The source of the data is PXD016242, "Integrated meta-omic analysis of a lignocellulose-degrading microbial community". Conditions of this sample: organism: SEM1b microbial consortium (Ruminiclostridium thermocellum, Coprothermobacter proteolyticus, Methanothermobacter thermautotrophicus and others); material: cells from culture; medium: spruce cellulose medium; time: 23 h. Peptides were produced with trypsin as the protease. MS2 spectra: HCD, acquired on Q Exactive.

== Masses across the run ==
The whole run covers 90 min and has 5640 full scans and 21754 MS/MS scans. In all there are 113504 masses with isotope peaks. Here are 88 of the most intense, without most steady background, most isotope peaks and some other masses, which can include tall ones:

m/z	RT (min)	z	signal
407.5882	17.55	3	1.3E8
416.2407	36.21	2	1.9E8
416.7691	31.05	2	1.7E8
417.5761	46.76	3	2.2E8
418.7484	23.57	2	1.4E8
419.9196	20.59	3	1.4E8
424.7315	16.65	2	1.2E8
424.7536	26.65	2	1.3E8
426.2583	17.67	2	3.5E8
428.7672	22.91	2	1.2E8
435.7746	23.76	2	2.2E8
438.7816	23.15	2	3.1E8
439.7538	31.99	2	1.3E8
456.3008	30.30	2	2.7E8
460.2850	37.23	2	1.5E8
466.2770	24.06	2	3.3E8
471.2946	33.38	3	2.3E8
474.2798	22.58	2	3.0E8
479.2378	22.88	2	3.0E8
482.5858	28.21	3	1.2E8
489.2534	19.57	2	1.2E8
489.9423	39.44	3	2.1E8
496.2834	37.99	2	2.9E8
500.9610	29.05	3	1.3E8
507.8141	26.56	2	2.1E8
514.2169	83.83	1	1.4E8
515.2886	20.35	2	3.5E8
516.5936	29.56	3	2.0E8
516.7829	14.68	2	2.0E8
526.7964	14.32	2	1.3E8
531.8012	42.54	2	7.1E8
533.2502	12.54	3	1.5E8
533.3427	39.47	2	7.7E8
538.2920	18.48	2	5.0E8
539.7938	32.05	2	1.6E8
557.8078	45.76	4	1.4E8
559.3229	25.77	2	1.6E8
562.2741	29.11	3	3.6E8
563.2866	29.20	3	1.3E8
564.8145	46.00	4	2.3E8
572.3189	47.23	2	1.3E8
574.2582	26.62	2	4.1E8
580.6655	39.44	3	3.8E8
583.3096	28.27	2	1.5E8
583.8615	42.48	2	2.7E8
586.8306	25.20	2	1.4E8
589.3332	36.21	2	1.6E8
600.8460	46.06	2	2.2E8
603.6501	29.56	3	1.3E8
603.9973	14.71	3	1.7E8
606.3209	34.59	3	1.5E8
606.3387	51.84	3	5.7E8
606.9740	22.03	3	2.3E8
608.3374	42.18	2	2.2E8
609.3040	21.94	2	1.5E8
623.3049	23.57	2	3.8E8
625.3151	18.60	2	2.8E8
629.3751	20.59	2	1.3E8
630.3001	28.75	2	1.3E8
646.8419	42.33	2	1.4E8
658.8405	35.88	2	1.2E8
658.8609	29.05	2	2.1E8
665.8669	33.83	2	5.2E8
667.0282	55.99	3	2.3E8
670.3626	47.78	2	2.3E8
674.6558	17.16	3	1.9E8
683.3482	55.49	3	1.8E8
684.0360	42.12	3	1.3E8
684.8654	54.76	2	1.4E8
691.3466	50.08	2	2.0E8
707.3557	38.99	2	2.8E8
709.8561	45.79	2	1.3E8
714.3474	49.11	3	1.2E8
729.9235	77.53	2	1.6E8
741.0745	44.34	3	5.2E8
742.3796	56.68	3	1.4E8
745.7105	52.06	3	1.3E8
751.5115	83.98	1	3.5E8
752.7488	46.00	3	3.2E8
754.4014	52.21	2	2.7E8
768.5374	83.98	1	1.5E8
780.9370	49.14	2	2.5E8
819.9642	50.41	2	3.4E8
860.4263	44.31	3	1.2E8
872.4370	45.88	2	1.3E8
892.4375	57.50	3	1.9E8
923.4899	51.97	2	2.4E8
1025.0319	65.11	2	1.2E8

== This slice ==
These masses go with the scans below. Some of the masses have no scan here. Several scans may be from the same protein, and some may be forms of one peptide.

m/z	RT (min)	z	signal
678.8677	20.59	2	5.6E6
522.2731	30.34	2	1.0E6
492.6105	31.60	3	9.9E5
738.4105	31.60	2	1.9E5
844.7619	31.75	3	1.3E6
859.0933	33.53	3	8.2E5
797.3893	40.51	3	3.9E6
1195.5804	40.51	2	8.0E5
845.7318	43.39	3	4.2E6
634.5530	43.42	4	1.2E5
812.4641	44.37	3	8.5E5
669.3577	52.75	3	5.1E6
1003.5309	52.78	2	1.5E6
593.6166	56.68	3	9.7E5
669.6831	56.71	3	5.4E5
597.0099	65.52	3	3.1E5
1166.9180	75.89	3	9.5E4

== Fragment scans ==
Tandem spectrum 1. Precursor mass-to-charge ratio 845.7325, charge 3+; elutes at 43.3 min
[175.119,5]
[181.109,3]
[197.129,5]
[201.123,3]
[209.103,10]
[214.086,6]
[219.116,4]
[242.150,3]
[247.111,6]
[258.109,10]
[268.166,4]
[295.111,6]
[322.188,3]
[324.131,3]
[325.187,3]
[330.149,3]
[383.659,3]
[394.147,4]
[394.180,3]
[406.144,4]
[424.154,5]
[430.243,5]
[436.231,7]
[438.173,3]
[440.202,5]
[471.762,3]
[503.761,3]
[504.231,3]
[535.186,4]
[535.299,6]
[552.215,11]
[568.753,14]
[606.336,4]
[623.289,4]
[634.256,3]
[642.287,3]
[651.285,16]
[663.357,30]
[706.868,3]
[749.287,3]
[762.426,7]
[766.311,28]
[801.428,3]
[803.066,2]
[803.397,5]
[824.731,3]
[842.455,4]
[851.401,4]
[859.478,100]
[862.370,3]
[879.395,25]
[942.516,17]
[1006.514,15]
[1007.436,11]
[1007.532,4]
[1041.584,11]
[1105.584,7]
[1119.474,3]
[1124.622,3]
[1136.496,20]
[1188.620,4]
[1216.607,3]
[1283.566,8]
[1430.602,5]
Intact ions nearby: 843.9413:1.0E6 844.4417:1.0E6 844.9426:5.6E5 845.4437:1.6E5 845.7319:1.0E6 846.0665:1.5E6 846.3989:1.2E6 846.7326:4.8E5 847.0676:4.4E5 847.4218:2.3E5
Peak labels:
- 175.119: y1
- 322.188: y2
- 436.231: y3
- 535.299: y4
- 606.336: y5
- 663.357: y6
- 762.426: y7
- 859.478: y8
- 430.243: y8(2+)
- 1006.514: y9
- 503.761: y9(2+)
- 1105.584: y10
- 209.103: b2
- 324.131: b3
- 438.173: b4
- 552.215: b5
- 651.285: b6
- 766.311: b7
- 383.659: b7(2+)
- 879.395: b8
- 440.202: b8(2+)
- 504.231: b9(2+)
- 1136.496: b10
- 568.753: b10(2+)
- 1283.566: b11
- 642.287: b11(2+)
- 1430.602: b12
- 842.455: y8-NH3
- 942.516: y9-CH4SO
- 471.762: y9-CH4SO(2+)
- 1041.584: y10-CH4SO
- 1188.620: y11-CH4SO
- 535.186: b5-NH3
- 634.256: b6-NH3
- 749.287: b7-NH3
- 862.370: b8-NH3
- 1119.474: b10-NH3
- 181.109: a2
- 623.289: a6
- 851.401: a8
- 197.129: internal PV
- 219.116: internal M(ox)V-CO
- 242.150: internal IQ
- 247.111: internal M(ox)V
- 258.109: internal QE
- 295.111: internal FM(ox)
- 325.187: internal PVGA
- 394.147: internal M(ox)VM(ox)
- 394.180: internal FM(ox)V
- 406.144: internal EFM(ox)-H2O
- 424.154: internal EFM(ox)
Sequences that fit:
  HADNNVDIQEFM(ox)VM(ox)PVGAVNFR	0.99
Protein: Enolase (eno, A0A1H3A0H0, Tepidimicrobium xylanilyticum)

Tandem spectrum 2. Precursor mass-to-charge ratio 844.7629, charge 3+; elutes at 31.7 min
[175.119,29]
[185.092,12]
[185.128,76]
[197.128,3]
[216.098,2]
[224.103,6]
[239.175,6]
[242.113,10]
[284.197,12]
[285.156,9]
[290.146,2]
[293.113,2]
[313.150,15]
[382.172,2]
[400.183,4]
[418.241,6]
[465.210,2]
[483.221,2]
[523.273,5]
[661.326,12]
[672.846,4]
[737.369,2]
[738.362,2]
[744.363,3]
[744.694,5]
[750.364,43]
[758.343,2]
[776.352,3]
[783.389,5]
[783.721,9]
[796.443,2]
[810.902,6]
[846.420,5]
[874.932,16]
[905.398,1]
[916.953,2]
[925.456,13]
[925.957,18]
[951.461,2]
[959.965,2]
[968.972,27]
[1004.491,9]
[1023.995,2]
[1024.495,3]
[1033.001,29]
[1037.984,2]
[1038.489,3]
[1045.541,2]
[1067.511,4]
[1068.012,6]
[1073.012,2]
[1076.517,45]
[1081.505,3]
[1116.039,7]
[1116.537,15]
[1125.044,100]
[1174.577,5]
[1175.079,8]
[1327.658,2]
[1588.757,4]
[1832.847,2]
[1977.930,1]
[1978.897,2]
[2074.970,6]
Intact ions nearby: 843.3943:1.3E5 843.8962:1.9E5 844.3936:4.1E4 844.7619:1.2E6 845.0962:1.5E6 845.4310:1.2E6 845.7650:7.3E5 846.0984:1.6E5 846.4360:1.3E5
Peak labels:
- 175.119: y1
- 661.326: y5
- 776.352: y6
- 1045.541: y8
- 523.273: y8(2+)
- 1174.577: y9
- 672.846: y11(2+)
- 737.369: y12(2+)
- 810.902: y13(2+)
- 846.420: y14(2+)
- 874.932: y15(2+)
- 925.456: y16(2+)
- 968.972: y17(2+)
- 1004.491: y18(2+)
- 1033.001: y19(2+)
- 1076.517: y20(2+)
- 1125.044: y21(2+)
- 750.364: y21(3+)
- 783.389: y22(3+)
- 185.128: b2
- 284.197: b3
- 758.343: y6-H2O
- 1327.658: y11-NH3
- 959.965: y17-H2O(2+)
- 1023.995: y19-H2O(2+)
- 1024.495: y19-NH3(2+)
- 1067.511: y20-H2O(2+)
- 1068.012: y20-NH3(2+)
- 1116.039: y21-H2O(2+)
- 1116.537: y21-NH3(2+)
- 185.092: internal PS
- 197.128: internal VP
- 216.098: internal SGA
- 224.103: internal PSG-H2O
- 242.113: internal PSG
- 313.150: internal PSGA
- 400.183: internal PSGAS
- 783.721: y22(3+) 13C
- 925.957: y16(2+) 13C
Sequences that fit:
  ALVPSGASTGAFEAVELRDGDK(cam)ER	0.55
  ALVPSGASTGAFEAVELRDGDKE(cam)R	0.10
  ALVPSGASTGAFEAVELRDGD(cam)KER	0.10
Protein: Enolase (eno, A0A1H3A0H0, Tepidimicrobium xylanilyticum), if the peptide is right

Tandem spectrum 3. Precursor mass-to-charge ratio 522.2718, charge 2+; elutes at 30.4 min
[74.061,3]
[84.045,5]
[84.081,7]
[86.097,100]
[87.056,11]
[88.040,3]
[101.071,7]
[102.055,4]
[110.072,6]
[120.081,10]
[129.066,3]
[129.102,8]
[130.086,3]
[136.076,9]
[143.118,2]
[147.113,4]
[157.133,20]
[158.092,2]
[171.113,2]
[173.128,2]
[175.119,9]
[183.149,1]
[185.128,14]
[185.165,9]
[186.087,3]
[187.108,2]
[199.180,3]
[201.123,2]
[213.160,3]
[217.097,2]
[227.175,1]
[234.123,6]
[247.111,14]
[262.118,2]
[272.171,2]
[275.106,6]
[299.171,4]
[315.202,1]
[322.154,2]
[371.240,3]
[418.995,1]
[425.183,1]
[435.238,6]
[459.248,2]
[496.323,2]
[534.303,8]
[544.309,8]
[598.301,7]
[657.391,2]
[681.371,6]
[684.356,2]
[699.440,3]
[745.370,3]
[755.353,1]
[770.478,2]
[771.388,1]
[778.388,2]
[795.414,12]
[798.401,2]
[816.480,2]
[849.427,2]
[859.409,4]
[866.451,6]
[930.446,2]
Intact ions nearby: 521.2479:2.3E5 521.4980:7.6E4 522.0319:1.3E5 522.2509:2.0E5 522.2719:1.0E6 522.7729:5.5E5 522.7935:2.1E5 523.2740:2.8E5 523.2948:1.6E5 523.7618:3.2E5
Peak labels:
- 175.119: y1
- 322.154: y2
- 435.238: y3
- 598.301: y4
- 745.370: y5
- 859.409: y6
- 930.446: y7
- 185.128: b2
- 299.171: b3
- 158.092: y1-NH3
- 371.240: y3-CH4SO
- 534.303: y4-CH4SO
- 681.371: y5-CH4SO
- 795.414: y6-CH4SO
- 866.451: y7-CH4SO
- 157.133: a2
- 186.087: internal AN
- 234.123: internal NF-CO
- 262.118: internal NF
- 425.183: internal NFY
- 86.097: immonium L/I
- 87.056: immonium N
- 120.081: immonium F
- 136.076: immonium Y
Sequences that fit:
  LANFYLM(ox)R	0.99
Protein: Heme biosynthesis (NirJ-2) family protein (COPRO5265_1094, B5Y9F8, Coprothermobacter proteolyticus)

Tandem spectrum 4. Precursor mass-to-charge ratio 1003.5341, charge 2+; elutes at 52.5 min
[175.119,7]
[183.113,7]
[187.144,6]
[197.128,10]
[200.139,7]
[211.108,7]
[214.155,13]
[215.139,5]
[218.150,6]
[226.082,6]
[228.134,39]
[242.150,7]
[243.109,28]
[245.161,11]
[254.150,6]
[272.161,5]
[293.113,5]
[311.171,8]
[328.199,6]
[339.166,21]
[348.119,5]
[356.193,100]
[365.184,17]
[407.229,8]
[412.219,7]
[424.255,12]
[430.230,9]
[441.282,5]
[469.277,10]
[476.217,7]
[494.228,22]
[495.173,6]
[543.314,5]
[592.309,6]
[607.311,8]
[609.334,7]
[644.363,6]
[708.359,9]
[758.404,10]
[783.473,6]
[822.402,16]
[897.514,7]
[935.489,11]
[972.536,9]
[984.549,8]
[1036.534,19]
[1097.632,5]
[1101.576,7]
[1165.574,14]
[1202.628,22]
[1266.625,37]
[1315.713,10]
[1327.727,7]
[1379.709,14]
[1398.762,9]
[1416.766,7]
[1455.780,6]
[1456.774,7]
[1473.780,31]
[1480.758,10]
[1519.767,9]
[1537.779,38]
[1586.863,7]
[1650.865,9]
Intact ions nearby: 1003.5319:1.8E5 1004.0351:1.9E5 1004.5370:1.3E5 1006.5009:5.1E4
Peak labels:
- 218.150: y2
- 365.184: y3
- 494.228: y4
- 607.311: y5
- 708.359: y6
- 822.402: y7
- 935.489: y8
- 1036.534: y9
- 1165.574: y10
- 1266.625: y11
- 1379.709: y12
- 1480.758: y13
- 1537.779: y14
- 1650.865: y15
- 228.134: b2
- 356.193: b3
- 469.277: b4
- 430.230: y4-CH4SO
- 476.217: y4-H2O
- 543.314: y5-CH4SO
- 644.363: y6-CH4SO
- 758.404: y7-CH4SO
- 972.536: y9-CH4SO
- 1101.576: y10-CH4SO
- 1202.628: y11-CH4SO
- 1315.713: y12-CH4SO
- 1416.766: y13-CH4SO
- 1473.780: y14-CH4SO
- 1519.767: y14-H2O
- 1586.863: y15-CH4SO
- 211.108: b2-NH3
- 339.166: b3-NH3
- 609.334: b6-H2O
- 200.139: a2
- 328.199: a3
- 441.282: a4
- 187.144: internal TL-CO
- 197.128: internal TL-H2O
- 214.155: internal QI-CO
- 215.139: internal TL
- 242.150: internal QI
- 243.109: internal NQ
- 254.150: internal IGT-H2O
- 272.161: internal IGT
Sequences that fit:
  LNQIGTLTETLNTIEM(ox)AK	0.99
Protein: Enolase (eno, A0A1H3A0H0, Tepidimicrobium xylanilyticum)

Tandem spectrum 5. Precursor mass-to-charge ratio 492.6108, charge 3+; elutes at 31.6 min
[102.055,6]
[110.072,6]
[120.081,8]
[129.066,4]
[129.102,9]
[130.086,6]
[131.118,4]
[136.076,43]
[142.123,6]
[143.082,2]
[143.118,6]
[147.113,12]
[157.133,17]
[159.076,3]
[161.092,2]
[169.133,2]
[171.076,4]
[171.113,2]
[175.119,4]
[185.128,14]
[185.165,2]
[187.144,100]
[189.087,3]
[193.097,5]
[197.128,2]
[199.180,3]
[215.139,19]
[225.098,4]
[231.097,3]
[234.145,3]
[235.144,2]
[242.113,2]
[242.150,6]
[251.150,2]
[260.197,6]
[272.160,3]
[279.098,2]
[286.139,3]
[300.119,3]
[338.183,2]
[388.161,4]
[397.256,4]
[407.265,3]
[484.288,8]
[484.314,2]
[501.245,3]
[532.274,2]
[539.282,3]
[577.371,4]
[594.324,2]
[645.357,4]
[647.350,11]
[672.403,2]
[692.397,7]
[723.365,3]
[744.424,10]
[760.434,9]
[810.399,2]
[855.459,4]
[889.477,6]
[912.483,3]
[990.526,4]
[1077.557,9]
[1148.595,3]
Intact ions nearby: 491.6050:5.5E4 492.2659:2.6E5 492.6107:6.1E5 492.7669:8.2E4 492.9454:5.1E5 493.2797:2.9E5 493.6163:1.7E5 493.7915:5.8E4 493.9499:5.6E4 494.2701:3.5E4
Peak labels:
- 147.113: y1
- 260.197: y2
- 397.256: y3
- 484.288: y4
- 647.350: y5
- 760.434: y6
- 889.477: y7
- 990.526: y8
- 1077.557: y9
- 539.282: y9(2+)
- 1148.595: y10
- 215.139: b2
- 129.102: y1-H2O
- 130.086: y1-NH3
- 197.128: b2-H2O
- 187.144: a2
- 157.133: internal LA-CO
- 159.076: internal AS
- 161.092: internal ST-CO
- 171.076: internal ST-H2O
- 185.128: internal LA
- 189.087: internal ST
- 225.098: internal SH
- 231.097: internal TE
- 251.150: internal HI
- 272.160: internal LAS
- 338.183: internal SHI
- 388.161: internal YSH
- 501.245: internal LYSH
- 102.055: immonium E
- 110.072: immonium H
- 136.076: immonium Y
Sequences that fit:
  TILASTELYSHIK	0.99
Protein: Dihydrolipoyl dehydrogenase (lpdA, B5Y9P9, Coprothermobacter proteolyticus)

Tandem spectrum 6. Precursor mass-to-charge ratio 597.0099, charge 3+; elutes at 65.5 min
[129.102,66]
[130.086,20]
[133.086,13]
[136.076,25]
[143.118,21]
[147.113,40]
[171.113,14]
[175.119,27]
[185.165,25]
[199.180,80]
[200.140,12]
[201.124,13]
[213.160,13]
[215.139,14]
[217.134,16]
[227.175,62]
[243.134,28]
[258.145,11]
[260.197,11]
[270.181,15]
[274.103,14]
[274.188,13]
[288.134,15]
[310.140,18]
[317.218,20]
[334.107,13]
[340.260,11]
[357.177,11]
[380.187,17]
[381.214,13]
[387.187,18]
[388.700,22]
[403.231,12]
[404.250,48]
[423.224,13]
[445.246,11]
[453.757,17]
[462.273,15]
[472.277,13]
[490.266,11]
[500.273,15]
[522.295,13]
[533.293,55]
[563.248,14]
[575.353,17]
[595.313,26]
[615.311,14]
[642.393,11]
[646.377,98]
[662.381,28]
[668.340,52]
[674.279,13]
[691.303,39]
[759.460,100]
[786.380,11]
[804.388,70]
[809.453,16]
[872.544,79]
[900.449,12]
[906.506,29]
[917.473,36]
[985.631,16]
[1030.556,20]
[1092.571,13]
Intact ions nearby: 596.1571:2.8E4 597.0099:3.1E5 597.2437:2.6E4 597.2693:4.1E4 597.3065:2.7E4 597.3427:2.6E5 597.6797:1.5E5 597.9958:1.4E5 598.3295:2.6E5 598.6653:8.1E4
Peak labels:
- 147.113: y1
- 260.197: y2
- 317.218: y3
- 404.250: y4
- 533.293: y5
- 646.377: y6
- 759.460: y7
- 872.544: y8
- 985.631: y9
- 563.248: b5
- 691.303: b6
- 804.388: b7
- 917.473: b8
- 1030.556: b9
- 129.102: y1-H2O
- 130.086: y1-NH3
- 258.145: y5-H2O(2+)
- 674.279: b6-NH3
- 786.380: b7-H2O
- 900.449: b8-NH3
- 143.118: internal GI-CO
- 171.113: internal GI
- 199.180: internal LL-CO
- 215.139: internal IE-CO
- 227.175: internal LL
- 243.134: internal IE
- 274.103: internal ESG
- 340.260: internal LLL
- 357.177: internal DQL
- 387.187: internal IESG
Sequences that fit:
  GDKFDQLLLLIESGIK	0.99
Protein: Stage 0 sporulation protein A homolog (Cthe_0725, A3DDD1, Acetivibrio thermocellus)

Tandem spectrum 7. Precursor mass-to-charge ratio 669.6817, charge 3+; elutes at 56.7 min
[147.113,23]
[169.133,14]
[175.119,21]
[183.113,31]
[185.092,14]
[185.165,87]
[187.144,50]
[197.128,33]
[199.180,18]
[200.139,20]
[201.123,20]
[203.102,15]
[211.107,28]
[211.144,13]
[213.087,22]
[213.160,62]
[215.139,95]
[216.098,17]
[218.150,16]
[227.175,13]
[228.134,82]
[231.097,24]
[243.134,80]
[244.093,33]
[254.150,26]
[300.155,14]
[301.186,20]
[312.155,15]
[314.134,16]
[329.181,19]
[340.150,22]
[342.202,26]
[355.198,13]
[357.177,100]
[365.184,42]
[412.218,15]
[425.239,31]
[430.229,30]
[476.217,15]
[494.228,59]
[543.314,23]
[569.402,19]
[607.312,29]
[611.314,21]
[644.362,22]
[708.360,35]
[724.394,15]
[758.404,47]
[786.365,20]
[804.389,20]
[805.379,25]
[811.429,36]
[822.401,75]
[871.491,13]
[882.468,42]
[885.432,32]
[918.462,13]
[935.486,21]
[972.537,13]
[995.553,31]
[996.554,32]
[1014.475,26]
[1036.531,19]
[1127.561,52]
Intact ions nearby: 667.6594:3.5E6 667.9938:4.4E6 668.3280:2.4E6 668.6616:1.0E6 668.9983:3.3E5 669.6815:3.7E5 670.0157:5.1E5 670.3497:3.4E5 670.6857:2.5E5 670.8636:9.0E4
Compared with scan 4, this peptide measures about 0.97 Da heavier. Shared peaks include scan 4's y2, y3, y4, y5, y6, y7, y8 and y9.
Peak labels:
- 147.113: y1
- 218.150: y2
- 365.184: y3
- 494.228: y4
- 607.312: y5
- 708.360: y6
- 822.401: y7
- 935.486: y8
- 1036.531: y9
- 228.134: b2
- 357.177: b3
- 201.123: y2-NH3
- 301.186: y3-CH4SO
- 430.229: y4-CH4SO
- 476.217: y4-H2O
- 543.314: y5-CH4SO
- 644.362: y6-CH4SO
- 758.404: y7-CH4SO
- 804.389: y7-H2O
- 805.379: y7-NH3
- 871.491: y8-CH4SO
- 918.462: y8-NH3
- 972.537: y9-CH4SO
- 211.107: b2-NH3
- 340.150: b3-NH3
- 200.139: a2
- 329.181: a3
- 300.155: internal Q(deam)IG
Sequences that fit:
  LNQ(deam)IGTLTETLNTIEM(ox)AK	0.98
Protein: Enolase (eno, A0A1H3A0H0, Tepidimicrobium xylanilyticum)

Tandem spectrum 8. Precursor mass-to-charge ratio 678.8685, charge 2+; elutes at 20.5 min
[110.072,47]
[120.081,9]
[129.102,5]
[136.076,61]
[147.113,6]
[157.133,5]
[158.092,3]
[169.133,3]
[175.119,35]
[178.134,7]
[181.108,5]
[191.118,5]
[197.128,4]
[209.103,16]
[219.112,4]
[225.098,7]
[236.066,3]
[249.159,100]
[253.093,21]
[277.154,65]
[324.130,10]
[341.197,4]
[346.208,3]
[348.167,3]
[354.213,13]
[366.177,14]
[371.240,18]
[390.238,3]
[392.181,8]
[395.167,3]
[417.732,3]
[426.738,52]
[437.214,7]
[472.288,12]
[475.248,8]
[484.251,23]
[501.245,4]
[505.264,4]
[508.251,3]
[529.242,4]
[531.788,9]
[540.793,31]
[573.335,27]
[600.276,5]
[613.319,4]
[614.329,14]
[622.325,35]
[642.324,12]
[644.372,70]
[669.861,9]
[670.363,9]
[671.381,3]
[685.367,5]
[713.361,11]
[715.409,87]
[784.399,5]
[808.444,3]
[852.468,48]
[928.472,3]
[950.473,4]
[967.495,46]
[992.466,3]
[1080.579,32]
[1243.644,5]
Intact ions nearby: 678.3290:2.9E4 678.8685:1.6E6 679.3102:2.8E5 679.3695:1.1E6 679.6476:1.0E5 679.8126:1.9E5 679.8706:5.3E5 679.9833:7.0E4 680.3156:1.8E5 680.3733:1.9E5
Peak labels:
- 175.119: y1
- 644.372: y6
- 967.495: y9
- 484.251: y9(2+)
- 1080.579: y10
- 540.793: y10(2+)
- 277.154: b2
- 390.238: b3
- 713.361: b6
- 158.092: y1-NH3
- 950.473: y9-NH3
- 475.248: y9-H2O(2+)
- 531.788: y10-H2O(2+)
- 249.159: a2
- 685.367: a6
- 669.861: parent-H2O(2+)
- 324.130: internal GEH
- 348.167: internal EHV-H2O
- 366.177: internal EHV
- 437.214: internal IGEH
- 110.072: immonium H
- 136.076: immonium Y
- 670.363: parent-H2O(2+) 13C
Sequences that fit:
  YLIGEHVGVDVR	0.30
Protein: L-lactate dehydrogenase (ldh, L7VQY7, Thermoclostridium stercorarium), if the peptide is right

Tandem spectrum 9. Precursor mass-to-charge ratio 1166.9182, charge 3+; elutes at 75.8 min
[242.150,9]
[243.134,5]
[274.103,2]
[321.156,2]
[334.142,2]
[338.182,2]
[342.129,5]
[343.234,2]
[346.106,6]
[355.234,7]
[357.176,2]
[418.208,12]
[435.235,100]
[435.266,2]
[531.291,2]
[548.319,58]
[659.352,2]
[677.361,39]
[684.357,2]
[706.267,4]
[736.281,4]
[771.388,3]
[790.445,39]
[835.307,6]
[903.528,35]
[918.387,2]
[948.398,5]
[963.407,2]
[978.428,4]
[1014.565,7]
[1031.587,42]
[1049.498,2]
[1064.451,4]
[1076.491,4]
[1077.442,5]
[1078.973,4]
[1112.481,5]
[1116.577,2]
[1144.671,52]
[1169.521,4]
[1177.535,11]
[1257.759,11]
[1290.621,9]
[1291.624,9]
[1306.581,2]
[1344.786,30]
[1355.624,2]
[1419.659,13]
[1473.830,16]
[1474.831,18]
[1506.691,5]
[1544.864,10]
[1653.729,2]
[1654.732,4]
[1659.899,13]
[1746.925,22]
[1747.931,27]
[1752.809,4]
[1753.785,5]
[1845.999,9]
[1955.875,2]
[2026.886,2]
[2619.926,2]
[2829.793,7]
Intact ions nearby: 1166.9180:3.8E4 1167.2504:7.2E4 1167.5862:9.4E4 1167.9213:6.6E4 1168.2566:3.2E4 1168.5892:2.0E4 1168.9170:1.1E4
Peak labels:
- 338.182: y2
- 435.235: y3
- 548.319: y4
- 677.361: y5
- 790.445: y6
- 903.528: y7
- 1031.587: y8
- 1144.671: y9
- 1257.759: y10
- 1344.786: y11
- 1473.830: y12
- 1544.864: y13
- 1659.899: y14
- 1746.925: y15
- 1845.999: y16
- 343.234: b3
- 684.357: b6
- 771.388: b7
- 1177.535: b10
- 1290.621: b11
- 1419.659: b12
- 1506.691: b13
- 1653.729: b14
- 1752.809: b15
- 321.156: y2-NH3
- 418.208: y3-NH3
- 531.291: y4-NH3
- 659.352: y5-H2O
- 1014.565: y8-NH3
- 1112.481: b20-H2O(2+)
- 1169.521: b21-NH3(2+)
- 242.150: internal LQ
- 243.134: internal EL
- 274.103: internal SDA
- 334.142: internal SM(ox)V
- 342.129: internal PED
- 355.234: internal ILQ
- 357.176: internal NEL
- 706.267: internal PEDSYN
- 1291.624: b11 13C
- 1474.831: y12 13C
- 1654.732: b14 13C
- 1747.931: y15 13C
Sequences that fit:
  ITKPEDSYNELESM(ox)VSDAESILQLLELPYR	0.99
Protein: Serine--tRNA ligase (serS, B5Y8D8, Coprothermobacter proteolyticus)

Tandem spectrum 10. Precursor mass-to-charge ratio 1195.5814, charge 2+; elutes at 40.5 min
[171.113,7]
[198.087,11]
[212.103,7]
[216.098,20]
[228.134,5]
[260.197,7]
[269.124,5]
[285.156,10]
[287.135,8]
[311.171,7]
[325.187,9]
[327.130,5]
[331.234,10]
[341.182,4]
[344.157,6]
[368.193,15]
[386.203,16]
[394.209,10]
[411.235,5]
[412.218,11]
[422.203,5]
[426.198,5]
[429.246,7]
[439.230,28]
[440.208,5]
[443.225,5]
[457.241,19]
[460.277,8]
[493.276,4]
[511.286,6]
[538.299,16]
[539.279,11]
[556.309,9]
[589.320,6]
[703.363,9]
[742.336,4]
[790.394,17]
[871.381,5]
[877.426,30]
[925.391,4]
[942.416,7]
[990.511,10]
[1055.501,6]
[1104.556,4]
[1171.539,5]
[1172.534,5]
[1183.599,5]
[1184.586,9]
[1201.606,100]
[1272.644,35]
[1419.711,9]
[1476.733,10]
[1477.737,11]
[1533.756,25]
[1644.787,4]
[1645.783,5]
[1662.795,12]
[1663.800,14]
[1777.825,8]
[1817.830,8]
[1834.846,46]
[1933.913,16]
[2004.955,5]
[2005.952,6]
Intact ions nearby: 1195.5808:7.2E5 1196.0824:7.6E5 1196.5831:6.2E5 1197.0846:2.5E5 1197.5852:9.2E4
Peak labels:
- 260.197: y2
- 331.234: y3
- 460.277: y4
- 589.320: y5
- 703.363: y6
- 790.394: y7
- 877.426: y8
- 990.511: y9
- 1104.556: y10
- 1201.606: y11
- 1272.644: y12
- 1419.711: y13
- 1476.733: y14
- 1533.756: y15
- 1662.795: y16
- 1777.825: y17
- 1834.846: y18
- 1933.913: y19
- 2004.955: y20
- 171.113: b2
- 285.156: b3
- 386.203: b4
- 457.241: b5
- 556.309: b6
- 1183.599: y11-H2O
- 1184.586: y11-NH3
- 1644.787: y16-H2O
- 1645.783: y16-NH3
- 1817.830: y18-NH3
- 368.193: b4-H2O
- 439.230: b5-H2O
- 538.299: b6-H2O
- 539.279: b6-NH3
- 1171.539: b13-H2O
- 429.246: a5
- 198.087: internal NT-H2O
- 212.103: internal PN
- 216.098: internal NT
- 228.134: internal LN
- 269.124: internal NTA-H2O
- 287.135: internal NTA
- 325.187: internal PNL
- 412.218: internal PNLS
- 1172.534: b13-H2O 13C
- 1477.737: y14 13C
- 1663.800: y16 13C
- 2005.952: y20 13C
Sequences that fit:
  GLNTAVGDEGGFAPNLSSNEEALK	0.99
Protein: Enolase (eno, A0A1H3A0H0, Tepidimicrobium xylanilyticum)

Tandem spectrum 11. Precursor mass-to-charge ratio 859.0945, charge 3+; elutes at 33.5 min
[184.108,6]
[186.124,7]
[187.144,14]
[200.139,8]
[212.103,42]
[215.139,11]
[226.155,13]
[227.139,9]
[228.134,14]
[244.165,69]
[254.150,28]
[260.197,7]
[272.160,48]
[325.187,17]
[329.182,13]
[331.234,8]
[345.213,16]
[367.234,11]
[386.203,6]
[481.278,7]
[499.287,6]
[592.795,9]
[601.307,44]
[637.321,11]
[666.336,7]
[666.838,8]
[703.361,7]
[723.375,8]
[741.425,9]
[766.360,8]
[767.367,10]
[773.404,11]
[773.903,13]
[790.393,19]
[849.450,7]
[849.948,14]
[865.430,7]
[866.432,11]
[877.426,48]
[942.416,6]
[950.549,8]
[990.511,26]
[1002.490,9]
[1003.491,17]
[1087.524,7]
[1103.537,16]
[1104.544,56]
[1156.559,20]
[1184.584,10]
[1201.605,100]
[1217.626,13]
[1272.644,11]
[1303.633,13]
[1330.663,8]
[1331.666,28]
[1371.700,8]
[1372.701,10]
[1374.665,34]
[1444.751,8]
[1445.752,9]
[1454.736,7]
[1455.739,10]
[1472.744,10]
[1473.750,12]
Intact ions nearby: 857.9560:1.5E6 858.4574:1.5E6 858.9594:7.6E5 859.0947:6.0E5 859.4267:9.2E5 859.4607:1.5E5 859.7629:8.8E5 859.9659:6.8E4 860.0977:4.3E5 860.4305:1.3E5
Compared with scan 10, this peptide measures about 185.11 Da heavier. Shared peaks include that scan's y3, y6, y7, y8, y9, y10, y11 and y12. Moved by the same mass: scan 10's b6 to 741.425 (b8 here).
Peak labels:
- 260.197: y2
- 331.234: y3
- 703.361: y6
- 790.393: y7
- 877.426: y8
- 990.511: y9
- 1104.544: y10
- 1201.605: y11
- 601.307: y11(2+)
- 1272.644: y12
- 186.124: b2
- 741.425: b8
- 1156.559: b13
- 1303.633: b14
- 1374.665: b15
- 1087.524: y10-NH3
- 1184.584: y11-NH3
- 592.795: y11-NH3(2+)
- 184.108: internal PN-CO
- 200.139: internal LN-CO
- 212.103: internal PN
- 228.134: internal LN
- 325.187: internal PNL
- 329.182: internal LNT
- 386.203: internal GLNT
Sequences that fit:
  GKGLNTAVGDEGGFAPNLSSNEEALK	0.99
Protein: Enolase (eno, A0A1H3A0H0, Tepidimicrobium xylanilyticum)
Likely co-fragmented peptide: GITINITHVEYETPK [z=2] - y2 244.165, b3 272.160, y3 345.213, b5 499.287, y5 637.321, y6 766.360, y7 865.430, y8 1002.490, y9 1103.537, y11 1330.663

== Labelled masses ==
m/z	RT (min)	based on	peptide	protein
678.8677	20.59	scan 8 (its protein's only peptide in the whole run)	YLIGEHVGVDVR (only a guess)	ldh, if the peptide is right (rests on one peptide)
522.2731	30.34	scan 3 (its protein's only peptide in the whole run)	LANFYLM(ox)R	Heme biosynthesis (NirJ-2) family protein (B5Y9F8) (rests on one peptide)
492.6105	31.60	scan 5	TILASTELYSHIK	lpdA
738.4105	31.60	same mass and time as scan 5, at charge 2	TILASTELYSHIK	lpdA
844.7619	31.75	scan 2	ALVPSGASTGAFEAVELRDGDK(cam)ER (uncertain)	eno, if the peptide is right
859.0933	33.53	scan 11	GKGLNTAVGDEGGFAPNLSSNEEALK	eno
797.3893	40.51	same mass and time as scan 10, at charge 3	GLNTAVGDEGGFAPNLSSNEEALK	eno
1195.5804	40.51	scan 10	GLNTAVGDEGGFAPNLSSNEEALK	eno
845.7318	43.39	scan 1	HADNNVDIQEFM(ox)VM(ox)PVGAVNFR	eno
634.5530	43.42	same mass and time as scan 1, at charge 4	HADNNVDIQEFM(ox)VM(ox)PVGAVNFR	eno
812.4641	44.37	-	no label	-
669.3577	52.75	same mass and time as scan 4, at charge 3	LNQIGTLTETLNTIEM(ox)AK	eno
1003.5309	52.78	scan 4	LNQIGTLTETLNTIEM(ox)AK	eno
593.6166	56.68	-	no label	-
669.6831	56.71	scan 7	LNQ(deam)IGTLTETLNTIEM(ox)AK	eno
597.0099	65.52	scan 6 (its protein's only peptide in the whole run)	GDKFDQLLLLIESGIK	Stage 0 sporulation protein A homolog (A3DDD1) (rests on one peptide)
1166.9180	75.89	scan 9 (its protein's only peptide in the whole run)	ITKPEDSYNELESM(ox)VSDAESILQLLELPYR	serS (rests on one peptide)

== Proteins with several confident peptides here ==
- Scans 1, 4, 7, 10 and 11: 4 peptides of Enolase (eno, A0A1H3A0H0, Tepidimicrobium xylanilyticum). These scans cover residues 155-176, 195-220 and 340-357 of its 430 residues. Scan 2 may belong here too.